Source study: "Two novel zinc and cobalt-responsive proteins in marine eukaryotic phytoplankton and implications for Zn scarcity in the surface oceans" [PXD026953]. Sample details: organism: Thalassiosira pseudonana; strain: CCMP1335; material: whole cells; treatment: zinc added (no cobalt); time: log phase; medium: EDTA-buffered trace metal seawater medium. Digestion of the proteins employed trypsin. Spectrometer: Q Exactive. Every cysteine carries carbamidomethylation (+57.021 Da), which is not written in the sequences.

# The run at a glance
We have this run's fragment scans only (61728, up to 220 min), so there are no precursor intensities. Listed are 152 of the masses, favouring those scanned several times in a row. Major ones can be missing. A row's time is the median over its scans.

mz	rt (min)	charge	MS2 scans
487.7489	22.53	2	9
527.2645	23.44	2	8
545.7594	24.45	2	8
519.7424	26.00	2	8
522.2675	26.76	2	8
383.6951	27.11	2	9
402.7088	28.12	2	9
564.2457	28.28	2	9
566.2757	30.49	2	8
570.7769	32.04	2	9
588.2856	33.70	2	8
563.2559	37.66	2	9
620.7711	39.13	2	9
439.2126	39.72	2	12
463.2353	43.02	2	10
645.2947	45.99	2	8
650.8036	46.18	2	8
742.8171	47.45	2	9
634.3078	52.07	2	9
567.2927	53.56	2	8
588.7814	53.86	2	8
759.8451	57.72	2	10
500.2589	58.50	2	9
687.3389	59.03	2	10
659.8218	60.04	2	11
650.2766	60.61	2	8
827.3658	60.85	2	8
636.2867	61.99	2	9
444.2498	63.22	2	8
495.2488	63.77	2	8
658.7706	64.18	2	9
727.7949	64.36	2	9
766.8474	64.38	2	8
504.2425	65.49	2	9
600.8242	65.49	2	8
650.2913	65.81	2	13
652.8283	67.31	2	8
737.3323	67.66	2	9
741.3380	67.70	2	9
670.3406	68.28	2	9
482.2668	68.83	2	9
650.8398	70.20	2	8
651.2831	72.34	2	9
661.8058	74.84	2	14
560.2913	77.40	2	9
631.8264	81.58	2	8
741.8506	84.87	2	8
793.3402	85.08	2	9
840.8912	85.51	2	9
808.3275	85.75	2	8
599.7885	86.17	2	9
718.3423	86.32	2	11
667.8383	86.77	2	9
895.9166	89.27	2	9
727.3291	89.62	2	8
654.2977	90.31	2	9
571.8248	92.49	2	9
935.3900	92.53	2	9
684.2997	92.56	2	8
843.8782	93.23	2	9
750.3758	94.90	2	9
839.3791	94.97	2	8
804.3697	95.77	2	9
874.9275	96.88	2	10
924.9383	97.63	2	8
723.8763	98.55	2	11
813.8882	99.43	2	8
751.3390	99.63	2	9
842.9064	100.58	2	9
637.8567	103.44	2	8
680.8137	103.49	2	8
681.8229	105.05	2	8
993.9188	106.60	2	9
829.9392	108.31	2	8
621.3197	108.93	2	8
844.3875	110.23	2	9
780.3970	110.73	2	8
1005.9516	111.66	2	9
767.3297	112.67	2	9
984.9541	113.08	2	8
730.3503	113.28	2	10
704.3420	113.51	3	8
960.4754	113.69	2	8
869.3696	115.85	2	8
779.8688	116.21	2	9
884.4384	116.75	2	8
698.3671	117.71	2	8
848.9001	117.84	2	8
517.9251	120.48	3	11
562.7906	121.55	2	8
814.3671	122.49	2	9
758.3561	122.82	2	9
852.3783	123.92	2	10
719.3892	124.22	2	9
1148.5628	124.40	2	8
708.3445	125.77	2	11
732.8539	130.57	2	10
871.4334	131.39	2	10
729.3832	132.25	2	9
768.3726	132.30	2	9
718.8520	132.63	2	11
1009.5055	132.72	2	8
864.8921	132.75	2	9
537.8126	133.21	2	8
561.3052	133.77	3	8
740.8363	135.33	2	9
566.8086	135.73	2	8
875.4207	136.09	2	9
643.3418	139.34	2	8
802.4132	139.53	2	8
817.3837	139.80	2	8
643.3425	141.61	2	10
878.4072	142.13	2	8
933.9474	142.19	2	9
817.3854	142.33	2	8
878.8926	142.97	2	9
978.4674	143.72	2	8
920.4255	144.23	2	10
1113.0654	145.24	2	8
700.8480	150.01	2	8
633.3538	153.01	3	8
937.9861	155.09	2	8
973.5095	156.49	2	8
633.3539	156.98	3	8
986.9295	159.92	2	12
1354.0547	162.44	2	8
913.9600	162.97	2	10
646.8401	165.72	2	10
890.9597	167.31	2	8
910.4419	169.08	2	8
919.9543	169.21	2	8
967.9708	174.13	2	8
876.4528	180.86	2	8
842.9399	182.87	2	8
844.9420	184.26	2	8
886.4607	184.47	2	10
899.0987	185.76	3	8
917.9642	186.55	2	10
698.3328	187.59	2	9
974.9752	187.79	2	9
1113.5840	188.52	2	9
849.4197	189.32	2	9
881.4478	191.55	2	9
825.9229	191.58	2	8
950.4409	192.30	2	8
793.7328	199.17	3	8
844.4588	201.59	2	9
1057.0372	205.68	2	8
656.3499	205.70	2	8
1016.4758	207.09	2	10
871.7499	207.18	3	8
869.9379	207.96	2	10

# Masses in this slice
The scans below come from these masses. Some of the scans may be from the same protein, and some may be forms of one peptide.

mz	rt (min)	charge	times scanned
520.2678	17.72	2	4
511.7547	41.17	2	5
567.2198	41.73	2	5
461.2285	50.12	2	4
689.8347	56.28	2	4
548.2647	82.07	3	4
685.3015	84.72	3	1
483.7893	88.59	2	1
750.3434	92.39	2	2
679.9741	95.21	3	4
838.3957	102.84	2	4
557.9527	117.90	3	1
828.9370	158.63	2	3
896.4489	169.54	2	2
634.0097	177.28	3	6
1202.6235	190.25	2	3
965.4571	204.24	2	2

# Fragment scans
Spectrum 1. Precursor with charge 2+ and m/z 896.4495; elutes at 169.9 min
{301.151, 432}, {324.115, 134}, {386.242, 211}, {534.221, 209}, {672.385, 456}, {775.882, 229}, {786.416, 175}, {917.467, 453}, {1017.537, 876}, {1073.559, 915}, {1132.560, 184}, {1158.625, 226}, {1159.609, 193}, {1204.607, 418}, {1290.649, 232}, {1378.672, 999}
Matched peaks: y_6 at 672.385; y_7 at 786.416; y_8 at 917.467; y_10 at 1073.559; y_11 at 1204.607; y_13 at 1378.672; b_4 at 301.151
Suggested sequence: SGVGISSMGVMNPGLVMR
Match confidence: 90%
Protein: V-type proton ATPase proteolipid subunit (VAT4, B8BTR9, Thalassiosira pseudonana)

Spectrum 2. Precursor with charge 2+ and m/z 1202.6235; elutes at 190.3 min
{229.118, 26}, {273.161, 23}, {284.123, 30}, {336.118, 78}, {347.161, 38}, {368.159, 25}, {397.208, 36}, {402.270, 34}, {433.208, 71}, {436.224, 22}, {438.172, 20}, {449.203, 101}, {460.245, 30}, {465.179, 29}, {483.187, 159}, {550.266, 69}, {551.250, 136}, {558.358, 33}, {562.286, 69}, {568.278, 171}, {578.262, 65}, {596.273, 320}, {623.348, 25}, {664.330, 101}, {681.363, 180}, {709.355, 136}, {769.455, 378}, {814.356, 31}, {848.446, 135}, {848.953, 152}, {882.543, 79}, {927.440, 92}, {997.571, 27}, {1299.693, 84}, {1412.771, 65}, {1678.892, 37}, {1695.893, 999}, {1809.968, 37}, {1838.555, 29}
Matched peaks: y_4 at 402.270; y_6 at 558.358; y_8 at 769.455; y_9 at 882.543; y_10 at 997.571; y_13 at 1299.693; y_14 at 1412.771; y_17 at 1695.893; y_17++ at 848.446; b_3 at 368.159; b_4 at 483.187; b_5 at 596.273; b_6 at 709.355; y_17-NH3 at 1678.892; b_4-H2O at 465.179; b_5-H2O at 578.262; a_5 at 568.278; a_6 at 681.363; internal DL at 229.118; internal PGE at 284.123; internal GYD at 336.118; internal IPGE at 397.208; internal GYDL at 449.203; y_17++ isotope at 848.953
Suggested sequence: FGYDLIPGELSTNDIPNGVAAIK
Match confidence: 99%
Protein: Fucoxanthin-chlorophyll a-c binding protein, plastid (Lhcf11, B8BVI1, Thalassiosira pseudonana)

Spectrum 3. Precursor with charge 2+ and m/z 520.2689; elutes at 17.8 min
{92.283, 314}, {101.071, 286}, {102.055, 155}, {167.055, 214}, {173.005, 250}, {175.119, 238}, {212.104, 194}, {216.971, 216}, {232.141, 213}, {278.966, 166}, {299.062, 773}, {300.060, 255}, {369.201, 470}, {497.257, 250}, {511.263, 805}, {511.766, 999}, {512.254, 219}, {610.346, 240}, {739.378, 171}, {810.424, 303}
Matched peaks: y_1 at 175.119; y_2 at 232.141; y_3 at 369.201; y_4 at 497.257; y_5 at 610.346; y_6 at 739.378; y_7 at 810.424; b_2-H2O at 212.104; a_1 at 101.071; precursor-H2O++ at 511.263; imm(E) at 102.055; precursor-H2O++ isotope at 511.766
Suggested sequence: QTAELQHGR
Match confidence: 99%
Protein: Fucoxanthin-chlorophyll a-c binding protein, plastid (Lhcf11, B8BVI1, Thalassiosira pseudonana)

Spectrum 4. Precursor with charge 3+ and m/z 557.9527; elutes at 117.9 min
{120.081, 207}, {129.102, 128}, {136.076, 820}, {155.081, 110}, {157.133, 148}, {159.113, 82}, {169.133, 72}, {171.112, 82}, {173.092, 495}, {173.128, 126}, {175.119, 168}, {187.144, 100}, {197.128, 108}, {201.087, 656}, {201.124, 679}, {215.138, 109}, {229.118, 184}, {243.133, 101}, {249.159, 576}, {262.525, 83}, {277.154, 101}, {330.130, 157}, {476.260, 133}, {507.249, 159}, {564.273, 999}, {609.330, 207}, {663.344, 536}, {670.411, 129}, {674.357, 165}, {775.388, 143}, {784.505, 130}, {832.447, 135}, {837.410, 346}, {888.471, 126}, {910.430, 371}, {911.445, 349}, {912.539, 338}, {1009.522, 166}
Matched peaks: y_1 at 175.119; y_5 at 507.249; y_6 at 564.273; y_7 at 663.344; b_5 at 476.260; b_9 at 910.430; b_10 at 1009.522; imm(Y) at 136.076
Suggested sequence: GHPLAYVGDVVGTGSSR
Match confidence: 90%
Protein: Aconitate hydratase B (acnB, B8C3V9, Thalassiosira pseudonana)

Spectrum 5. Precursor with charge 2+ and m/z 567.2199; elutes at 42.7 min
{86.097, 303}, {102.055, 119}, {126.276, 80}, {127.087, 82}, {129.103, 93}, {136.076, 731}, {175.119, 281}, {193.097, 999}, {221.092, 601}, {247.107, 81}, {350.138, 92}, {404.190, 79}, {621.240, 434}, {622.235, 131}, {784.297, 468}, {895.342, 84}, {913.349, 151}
Matched peaks: y_1 at 175.119; y_3 at 404.190; y_5 at 621.240; y_6 at 784.297; y_7 at 913.349; b_2 at 221.092; b_3 at 350.138; y_7-H2O at 895.342; a_2 at 193.097; imm(E) at 102.055; imm(Y) at 136.076
Suggested sequence: GYEYGCNDR
Match confidence: 99%
Protein: WSC domain-containing protein (THAPSDRAFT_23685, B8C6H6, Thalassiosira pseudonana)

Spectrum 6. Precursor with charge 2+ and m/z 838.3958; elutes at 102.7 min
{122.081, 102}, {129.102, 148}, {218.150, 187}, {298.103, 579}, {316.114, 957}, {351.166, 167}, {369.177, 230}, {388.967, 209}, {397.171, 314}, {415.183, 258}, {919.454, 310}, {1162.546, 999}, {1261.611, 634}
Matched peaks: y_2 at 218.150; y_8 at 919.454; y_10 at 1162.546; y_11 at 1261.611; b_3 at 316.114; b_4 at 415.183; y_1-H2O at 129.102; b_3-H2O at 298.103; b_4-H2O at 397.171
Suggested sequence: EGEVVDQACDELIAK
Match confidence: 90%
Protein: Aconitate hydratase B (acnB, B8C3V9, Thalassiosira pseudonana)

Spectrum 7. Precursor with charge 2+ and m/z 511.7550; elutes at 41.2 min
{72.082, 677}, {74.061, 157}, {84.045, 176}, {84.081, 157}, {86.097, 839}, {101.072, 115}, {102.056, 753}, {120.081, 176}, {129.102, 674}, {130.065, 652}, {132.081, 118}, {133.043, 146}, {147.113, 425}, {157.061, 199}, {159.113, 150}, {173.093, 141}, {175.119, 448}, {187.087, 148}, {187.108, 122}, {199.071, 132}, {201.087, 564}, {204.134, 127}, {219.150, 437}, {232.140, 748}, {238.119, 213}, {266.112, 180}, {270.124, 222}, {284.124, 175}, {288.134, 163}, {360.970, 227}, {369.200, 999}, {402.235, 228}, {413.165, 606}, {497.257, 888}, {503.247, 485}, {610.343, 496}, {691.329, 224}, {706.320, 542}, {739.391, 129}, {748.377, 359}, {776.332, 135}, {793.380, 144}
Compared with scan 3, this peptide measures about 17.03 Da lighter. The peaks in common include scan 3's y_1, y_2, y_3, y_4, y_5 and y_6.
Matched peaks: y_1 at 175.119; y_2 at 232.140; y_3 at 369.200; y_4 at 497.257; y_5 at 610.343; y_6 at 739.391; b_3 at 284.124; b_4 at 413.165; b_3-H2O at 266.112; a_1 at 84.045; precursor-NH3++ at 503.247; internal TA at 173.093; internal AE at 201.087; imm(T) at 74.061; imm(L/I) at 86.097; imm(Q) at 101.072; imm(E) at 102.056
Suggested sequence: (pyro)-QTAELQHGR
Match confidence: 99%
Protein: Fucoxanthin-chlorophyll a-c binding protein, plastid (Lhcf11, B8BVI1, Thalassiosira pseudonana)

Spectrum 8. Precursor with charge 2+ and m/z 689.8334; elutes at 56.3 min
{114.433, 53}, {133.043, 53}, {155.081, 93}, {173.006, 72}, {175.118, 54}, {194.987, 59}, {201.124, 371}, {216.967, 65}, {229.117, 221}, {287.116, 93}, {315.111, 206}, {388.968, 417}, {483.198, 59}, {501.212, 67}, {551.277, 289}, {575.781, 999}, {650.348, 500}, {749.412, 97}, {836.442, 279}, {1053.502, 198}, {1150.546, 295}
Matched peaks: y_1 at 175.118; y_5 at 551.277; y_6 at 650.348; y_7 at 749.412; y_8 at 836.442; y_10 at 1053.502; y_11 at 1150.546; y_11++ at 575.781; b_2 at 229.117; a_2 at 201.124; internal PG at 155.081; internal PGC at 315.111; internal PGCSV at 501.212; imm(C(cam)) at 133.043
Suggested sequence: VEPGCSVVSTSTR
Match confidence: 99%
Protein: Aconitate hydratase B (acnB, B8C3V9, Thalassiosira pseudonana)

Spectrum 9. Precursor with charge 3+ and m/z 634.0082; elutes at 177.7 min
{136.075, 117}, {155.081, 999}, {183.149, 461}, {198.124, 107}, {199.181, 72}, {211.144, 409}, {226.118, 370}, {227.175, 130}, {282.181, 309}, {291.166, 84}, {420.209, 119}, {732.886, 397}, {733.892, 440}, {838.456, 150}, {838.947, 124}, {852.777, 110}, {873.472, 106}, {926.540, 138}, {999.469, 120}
Matched peaks: y_3 at 291.166; y_4 at 420.209; y_9 at 999.469; y_14++ at 732.886; y_17++ at 873.472; b_2 at 155.081; b_3 at 226.118; a_3 at 198.124; internal PL-CO at 183.149; internal PL at 211.144; internal APL at 282.181
Suggested sequence: GPAPLPLALAHLDVDESGK
Match confidence: 90%
Protein: plastoquinol--plastocyanin reductase (THAPSDRAFT_270229, B8BVG6, Thalassiosira pseudonana)

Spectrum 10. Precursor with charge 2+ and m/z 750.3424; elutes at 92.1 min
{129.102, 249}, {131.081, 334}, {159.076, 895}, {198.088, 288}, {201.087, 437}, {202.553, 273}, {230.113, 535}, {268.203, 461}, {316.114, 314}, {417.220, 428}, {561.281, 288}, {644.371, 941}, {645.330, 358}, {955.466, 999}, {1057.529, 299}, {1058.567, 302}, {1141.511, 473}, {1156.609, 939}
Matched peaks: y_3 at 417.220; y_5 at 645.330; y_7 at 955.466; b_2 at 159.076; b_3 at 230.113; a_2 at 131.081; internal AE at 201.087; internal EGE at 316.114
Suggested sequence: SAAEGEFYIDQNR
Match confidence: 99%
Protein: plastoquinol--plastocyanin reductase (THAPSDRAFT_270229, B8BVG6, Thalassiosira pseudonana)

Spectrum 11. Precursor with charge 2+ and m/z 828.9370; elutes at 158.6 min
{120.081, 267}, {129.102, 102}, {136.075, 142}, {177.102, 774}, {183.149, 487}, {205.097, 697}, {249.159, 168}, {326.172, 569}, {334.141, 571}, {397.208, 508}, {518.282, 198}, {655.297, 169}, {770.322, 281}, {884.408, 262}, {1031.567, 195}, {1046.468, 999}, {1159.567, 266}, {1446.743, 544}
Matched peaks: y_4 at 518.282; y_9 at 1031.567; y_13 at 1446.743; b_3 at 326.172; b_4 at 397.208; y_1-H2O at 129.102; a_2 at 183.149
Suggested sequence: PLDATQTAELVEEIK
Match confidence: 90%
Protein: Aconitate hydratase B (acnB, B8C3V9, Thalassiosira pseudonana)

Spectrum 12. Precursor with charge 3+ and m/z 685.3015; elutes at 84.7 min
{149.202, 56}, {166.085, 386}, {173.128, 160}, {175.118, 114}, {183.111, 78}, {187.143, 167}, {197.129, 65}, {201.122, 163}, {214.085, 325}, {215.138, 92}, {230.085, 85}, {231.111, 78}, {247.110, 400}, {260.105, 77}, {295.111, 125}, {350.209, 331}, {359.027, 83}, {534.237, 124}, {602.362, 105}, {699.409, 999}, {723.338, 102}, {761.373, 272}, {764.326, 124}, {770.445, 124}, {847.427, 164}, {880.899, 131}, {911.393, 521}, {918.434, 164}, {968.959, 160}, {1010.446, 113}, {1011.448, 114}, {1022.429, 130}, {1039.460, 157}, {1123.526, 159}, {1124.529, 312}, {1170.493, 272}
Matched peaks: y_1 at 175.118; y_6 at 602.362; y_7 at 699.409; y_7++ at 350.209; y_8 at 770.445; b_2 at 295.111; b_2-CH4SO at 231.111
Suggested sequence: FM(ox)CPCHGSQYAPTGAVVR
Match confidence: 90%
Protein: plastoquinol--plastocyanin reductase (THAPSDRAFT_270229, B8BVG6, Thalassiosira pseudonana)

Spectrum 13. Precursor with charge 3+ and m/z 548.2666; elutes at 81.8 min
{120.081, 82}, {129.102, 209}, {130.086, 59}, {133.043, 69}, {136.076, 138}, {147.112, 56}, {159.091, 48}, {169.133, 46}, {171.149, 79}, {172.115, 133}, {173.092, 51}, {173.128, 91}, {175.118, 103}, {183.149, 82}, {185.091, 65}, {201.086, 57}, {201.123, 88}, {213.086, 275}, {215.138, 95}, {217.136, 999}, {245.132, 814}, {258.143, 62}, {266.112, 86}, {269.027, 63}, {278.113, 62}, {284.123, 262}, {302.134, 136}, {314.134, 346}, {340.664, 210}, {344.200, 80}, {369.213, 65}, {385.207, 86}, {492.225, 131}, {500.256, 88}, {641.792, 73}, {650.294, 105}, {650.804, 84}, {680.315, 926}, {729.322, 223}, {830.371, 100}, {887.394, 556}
Matched peaks: y_1 at 175.118; y_4 at 500.256; y_7 at 729.322; y_8 at 830.371; y_9 at 887.394; y_13++ at 650.294; b_2 at 245.132; b_3 at 344.200; y_13-NH3++ at 641.792; a_2 at 217.136; internal TV-CO at 173.128; internal PD-CO at 185.091; internal TV at 201.123; internal PD at 213.086; internal TVG at 258.143; internal PDT at 314.134
Suggested sequence: MLVPDTVGTGGDSHTR
Match confidence: 90%
Protein: Aconitate hydratase B (acnB, B8C3V9, Thalassiosira pseudonana)

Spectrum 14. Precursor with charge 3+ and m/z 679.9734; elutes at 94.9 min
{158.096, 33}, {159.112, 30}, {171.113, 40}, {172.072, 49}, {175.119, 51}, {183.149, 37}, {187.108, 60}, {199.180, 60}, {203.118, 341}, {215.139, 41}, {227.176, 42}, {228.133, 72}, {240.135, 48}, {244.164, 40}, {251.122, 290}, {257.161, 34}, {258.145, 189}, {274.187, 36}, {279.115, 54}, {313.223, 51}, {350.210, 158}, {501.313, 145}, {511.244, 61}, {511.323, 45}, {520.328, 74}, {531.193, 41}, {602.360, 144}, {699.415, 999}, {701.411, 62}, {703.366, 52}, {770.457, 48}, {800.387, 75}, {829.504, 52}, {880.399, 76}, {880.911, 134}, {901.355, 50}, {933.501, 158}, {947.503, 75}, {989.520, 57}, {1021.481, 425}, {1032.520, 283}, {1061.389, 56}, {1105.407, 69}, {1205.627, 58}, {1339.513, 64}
Against scan 12, the neutral mass is about 15.98 Da lighter. Shared peaks include that scan's y_1, y_6, y_7, y_7++ and y_8.
Matched peaks: y_1 at 175.119; y_2 at 274.187; y_5 at 501.313; y_6 at 602.360; y_7 at 699.415; y_7++ at 350.210; y_8 at 770.457; y_9 at 933.501; y_12 at 1205.627; y_15++ at 800.387; y_16++ at 880.399; b_2 at 279.115; b_9 at 1105.407; b_11 at 1339.513; y_2-NH3 at 257.161; a_2 at 251.122; internal AV at 171.113; internal GAV at 228.133
Suggested sequence: FMCPCHGSQYAPTGAVVR
Match confidence: 99%
Protein: plastoquinol--plastocyanin reductase (THAPSDRAFT_270229, B8BVG6, Thalassiosira pseudonana)

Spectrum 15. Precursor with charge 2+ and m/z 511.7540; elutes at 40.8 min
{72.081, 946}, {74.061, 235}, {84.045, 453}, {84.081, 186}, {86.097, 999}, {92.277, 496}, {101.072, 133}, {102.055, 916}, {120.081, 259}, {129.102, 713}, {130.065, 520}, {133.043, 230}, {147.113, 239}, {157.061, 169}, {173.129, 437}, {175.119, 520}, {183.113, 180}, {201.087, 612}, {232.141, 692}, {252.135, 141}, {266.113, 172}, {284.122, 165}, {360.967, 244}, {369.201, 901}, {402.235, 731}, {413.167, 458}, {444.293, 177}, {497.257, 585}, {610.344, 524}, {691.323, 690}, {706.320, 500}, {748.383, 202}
Same precursor as scan 7 and at about the same time. The peaks in common include that scan's b_3, b_4, y_1, y_2, y_3, y_4 and y_5.
Matched peaks: y_1 at 175.119; y_2 at 232.141; y_3 at 369.201; y_4 at 497.257; y_5 at 610.344; b_3 at 284.122; b_4 at 413.167; b_3-H2O at 266.113; a_1 at 84.045; imm(T) at 74.061; imm(L/I) at 86.097; imm(Q) at 101.072; imm(E) at 102.055
Suggested sequence: (pyro)-QTAELQHGR
Match confidence: 99%
Protein: Fucoxanthin-chlorophyll a-c binding protein, plastid (Lhcf11, B8BVI1, Thalassiosira pseudonana)

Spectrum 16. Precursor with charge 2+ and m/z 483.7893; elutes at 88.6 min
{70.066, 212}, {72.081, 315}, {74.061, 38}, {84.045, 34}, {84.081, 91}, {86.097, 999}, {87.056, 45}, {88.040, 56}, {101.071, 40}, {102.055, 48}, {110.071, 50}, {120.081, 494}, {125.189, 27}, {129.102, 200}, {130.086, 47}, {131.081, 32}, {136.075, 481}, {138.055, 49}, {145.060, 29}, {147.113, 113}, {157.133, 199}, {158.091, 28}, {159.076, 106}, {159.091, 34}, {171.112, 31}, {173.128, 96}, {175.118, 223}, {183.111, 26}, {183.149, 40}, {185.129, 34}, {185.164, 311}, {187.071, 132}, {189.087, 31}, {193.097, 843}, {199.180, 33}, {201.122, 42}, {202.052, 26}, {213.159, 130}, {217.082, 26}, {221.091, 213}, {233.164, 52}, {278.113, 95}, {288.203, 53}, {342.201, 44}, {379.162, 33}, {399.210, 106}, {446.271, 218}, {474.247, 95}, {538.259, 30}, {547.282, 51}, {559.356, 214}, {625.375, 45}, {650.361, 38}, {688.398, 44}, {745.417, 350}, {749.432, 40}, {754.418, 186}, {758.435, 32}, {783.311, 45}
Matched peaks: y_1 at 175.118; y_3 at 399.210; y_5 at 625.375; y_6 at 754.418; b_2 at 213.159; b_3 at 342.201; y_1-NH3 at 158.091; a_2 at 185.164; imm(V) at 72.081; imm(E-H2O) at 84.045; imm(L/I) at 86.097; imm(E) at 102.055; imm(H) at 110.071
Suggested sequence: LVELLSHR
Match confidence: 30%
Protein: Aconitate hydratase B (acnB, B8C3V9, Thalassiosira pseudonana), if the peptide is right
Apparently also in the isolation window: GYGEISALR, charge 2, m/z 483.26; its peaks: b_2 at 221.091; b_3 at 278.113; y_2 at 288.203; y_4 at 446.271; y_5 at 559.356; y_6 at 688.398; y_7 at 745.417

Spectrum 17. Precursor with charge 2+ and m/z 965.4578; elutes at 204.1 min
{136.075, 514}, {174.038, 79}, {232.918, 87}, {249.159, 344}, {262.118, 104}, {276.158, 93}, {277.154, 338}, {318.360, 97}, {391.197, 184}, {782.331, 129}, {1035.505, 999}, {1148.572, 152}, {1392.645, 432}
Matched peaks: y_2 at 276.158; y_9 at 1035.505; y_10 at 1148.572; y_12 at 1392.645; b_2 at 277.154; b_3 at 391.197; b_6 at 782.331; a_2 at 249.159; internal NF at 262.118; imm(Y) at 136.075
Suggested sequence: YLNFDELPEFVEASEK
Match confidence: 90%
Protein: Aconitate hydratase B (acnB, B8C3V9, Thalassiosira pseudonana)

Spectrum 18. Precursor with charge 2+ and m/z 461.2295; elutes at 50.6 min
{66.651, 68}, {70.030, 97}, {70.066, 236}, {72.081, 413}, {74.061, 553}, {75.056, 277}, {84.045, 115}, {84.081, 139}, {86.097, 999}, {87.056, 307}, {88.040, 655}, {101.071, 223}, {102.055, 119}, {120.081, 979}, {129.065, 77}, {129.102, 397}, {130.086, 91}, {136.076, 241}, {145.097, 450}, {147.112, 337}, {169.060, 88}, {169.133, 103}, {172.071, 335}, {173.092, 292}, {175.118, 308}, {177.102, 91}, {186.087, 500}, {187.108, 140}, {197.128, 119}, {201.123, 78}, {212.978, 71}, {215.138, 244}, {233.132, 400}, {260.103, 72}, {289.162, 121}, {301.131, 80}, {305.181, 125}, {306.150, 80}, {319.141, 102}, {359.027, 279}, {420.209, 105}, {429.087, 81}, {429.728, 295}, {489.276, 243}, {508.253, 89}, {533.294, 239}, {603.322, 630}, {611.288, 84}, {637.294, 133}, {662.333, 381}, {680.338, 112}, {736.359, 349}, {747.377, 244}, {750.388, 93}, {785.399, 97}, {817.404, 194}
Matched peaks: y_1 at 175.118; y_2 at 289.162; y_4 at 489.276; y_5 at 603.322; y_6 at 750.388; b_2 at 172.071; b_3 at 319.141; b_3-H2O at 301.131; a_1 at 87.056; imm(L/I) at 86.097; imm(F) at 120.081
Suggested sequence: NGFNSINR
Match confidence: 95%
Protein: WSC domain-containing protein (THAPSDRAFT_23685, B8C6H6, Thalassiosira pseudonana)

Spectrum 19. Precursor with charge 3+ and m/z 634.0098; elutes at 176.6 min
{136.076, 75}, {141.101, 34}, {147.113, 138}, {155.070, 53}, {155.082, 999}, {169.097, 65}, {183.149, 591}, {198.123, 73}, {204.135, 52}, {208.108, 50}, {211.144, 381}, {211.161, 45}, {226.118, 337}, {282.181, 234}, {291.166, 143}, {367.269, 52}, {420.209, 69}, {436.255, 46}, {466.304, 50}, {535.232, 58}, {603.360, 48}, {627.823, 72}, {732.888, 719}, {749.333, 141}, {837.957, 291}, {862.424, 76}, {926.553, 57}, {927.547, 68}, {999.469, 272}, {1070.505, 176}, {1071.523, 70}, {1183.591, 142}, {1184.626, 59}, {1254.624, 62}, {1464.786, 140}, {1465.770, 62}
Same precursor as scan 9. Recurring here: scan 9's b_2, b_3, y_3, y_4, y_9 and y_14++.
Matched peaks: y_1 at 147.113; y_2 at 204.135; y_3 at 291.166; y_4 at 420.209; y_5 at 535.232; y_7 at 749.333; y_8 at 862.424; y_9 at 999.469; y_10 at 1070.505; y_11 at 1183.591; y_12 at 1254.624; y_12++ at 627.823; y_14 at 1464.786; y_14++ at 732.888; y_16++ at 837.957; b_2 at 155.082; b_3 at 226.118; b_5 at 436.255; b_3-H2O at 208.108; a_3 at 198.123; internal PA-CO at 141.101; internal PA at 169.097; internal PL-CO at 183.149; internal PL at 211.144; internal APL at 282.181; internal PLALA at 466.304; internal PLALAH at 603.360
Suggested sequence: GPAPLPLALAHLDVDESGK
Match confidence: 99%
Protein: plastoquinol--plastocyanin reductase (THAPSDRAFT_270229, B8BVG6, Thalassiosira pseudonana)

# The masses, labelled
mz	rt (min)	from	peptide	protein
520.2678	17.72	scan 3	QTAELQHGR	Lhcf11
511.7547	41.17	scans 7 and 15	(pyro)-QTAELQHGR	Lhcf11
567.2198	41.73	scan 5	GYEYGCNDR	WSC domain-containing protein (B8C6H6)
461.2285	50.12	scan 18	NGFNSINR	WSC domain-containing protein (B8C6H6)
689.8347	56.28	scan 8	VEPGCSVVSTSTR	acnB
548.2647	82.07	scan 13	MLVPDTVGTGGDSHTR	acnB
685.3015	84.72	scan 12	FM(ox)CPCHGSQYAPTGAVVR	plastoquinol--plastocyanin reductase (B8BVG6)
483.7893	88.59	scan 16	LVELLSHR (only a guess)	acnB, if the peptide is right
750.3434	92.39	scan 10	SAAEGEFYIDQNR	plastoquinol--plastocyanin reductase (B8BVG6)
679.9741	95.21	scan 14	FMCPCHGSQYAPTGAVVR	plastoquinol--plastocyanin reductase (B8BVG6)
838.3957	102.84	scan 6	EGEVVDQACDELIAK	acnB
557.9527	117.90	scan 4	GHPLAYVGDVVGTGSSR	acnB
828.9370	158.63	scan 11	PLDATQTAELVEEIK	acnB
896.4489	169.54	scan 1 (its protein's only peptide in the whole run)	SGVGISSMGVMNPGLVMR	VAT4 (rests on one peptide)
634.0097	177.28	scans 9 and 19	GPAPLPLALAHLDVDESGK	plastoquinol--plastocyanin reductase (B8BVG6)
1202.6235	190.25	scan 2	FGYDLIPGELSTNDIPNGVAAIK	Lhcf11
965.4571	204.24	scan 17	YLNFDELPEFVEASEK	acnB

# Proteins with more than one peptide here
- Scans 2, 3, 7 and 15: 2 peptides of Fucoxanthin-chlorophyll a-c binding protein, plastid (Lhcf11, B8BVI1, Thalassiosira pseudonana). These scans cover residues 88-110 and 151-159 of its 196 residues.
- Scans 4, 6, 8, 11, 13 and 17: 6 peptides of Aconitate hydratase B (acnB, B8C3V9, Thalassiosira pseudonana). These scans cover residues 13-27, 226-242, 309-323, 484-499, 778-790 and 842-857 of its 874 residues. Scan 16 may belong here too.
- Scans 5 and 18: 2 peptides of WSC domain-containing protein (THAPSDRAFT_23685, B8C6H6, Thalassiosira pseudonana). These scans cover residues 103-111 and 130-137 of its 176 residues.
- Scans 9, 10, 12, 14 and 19: 3 peptides of plastoquinol--plastocyanin reductase (THAPSDRAFT_270229, B8BVG6, Thalassiosira pseudonana). These scans cover residues 35-47 and 156-192 of its 212 residues.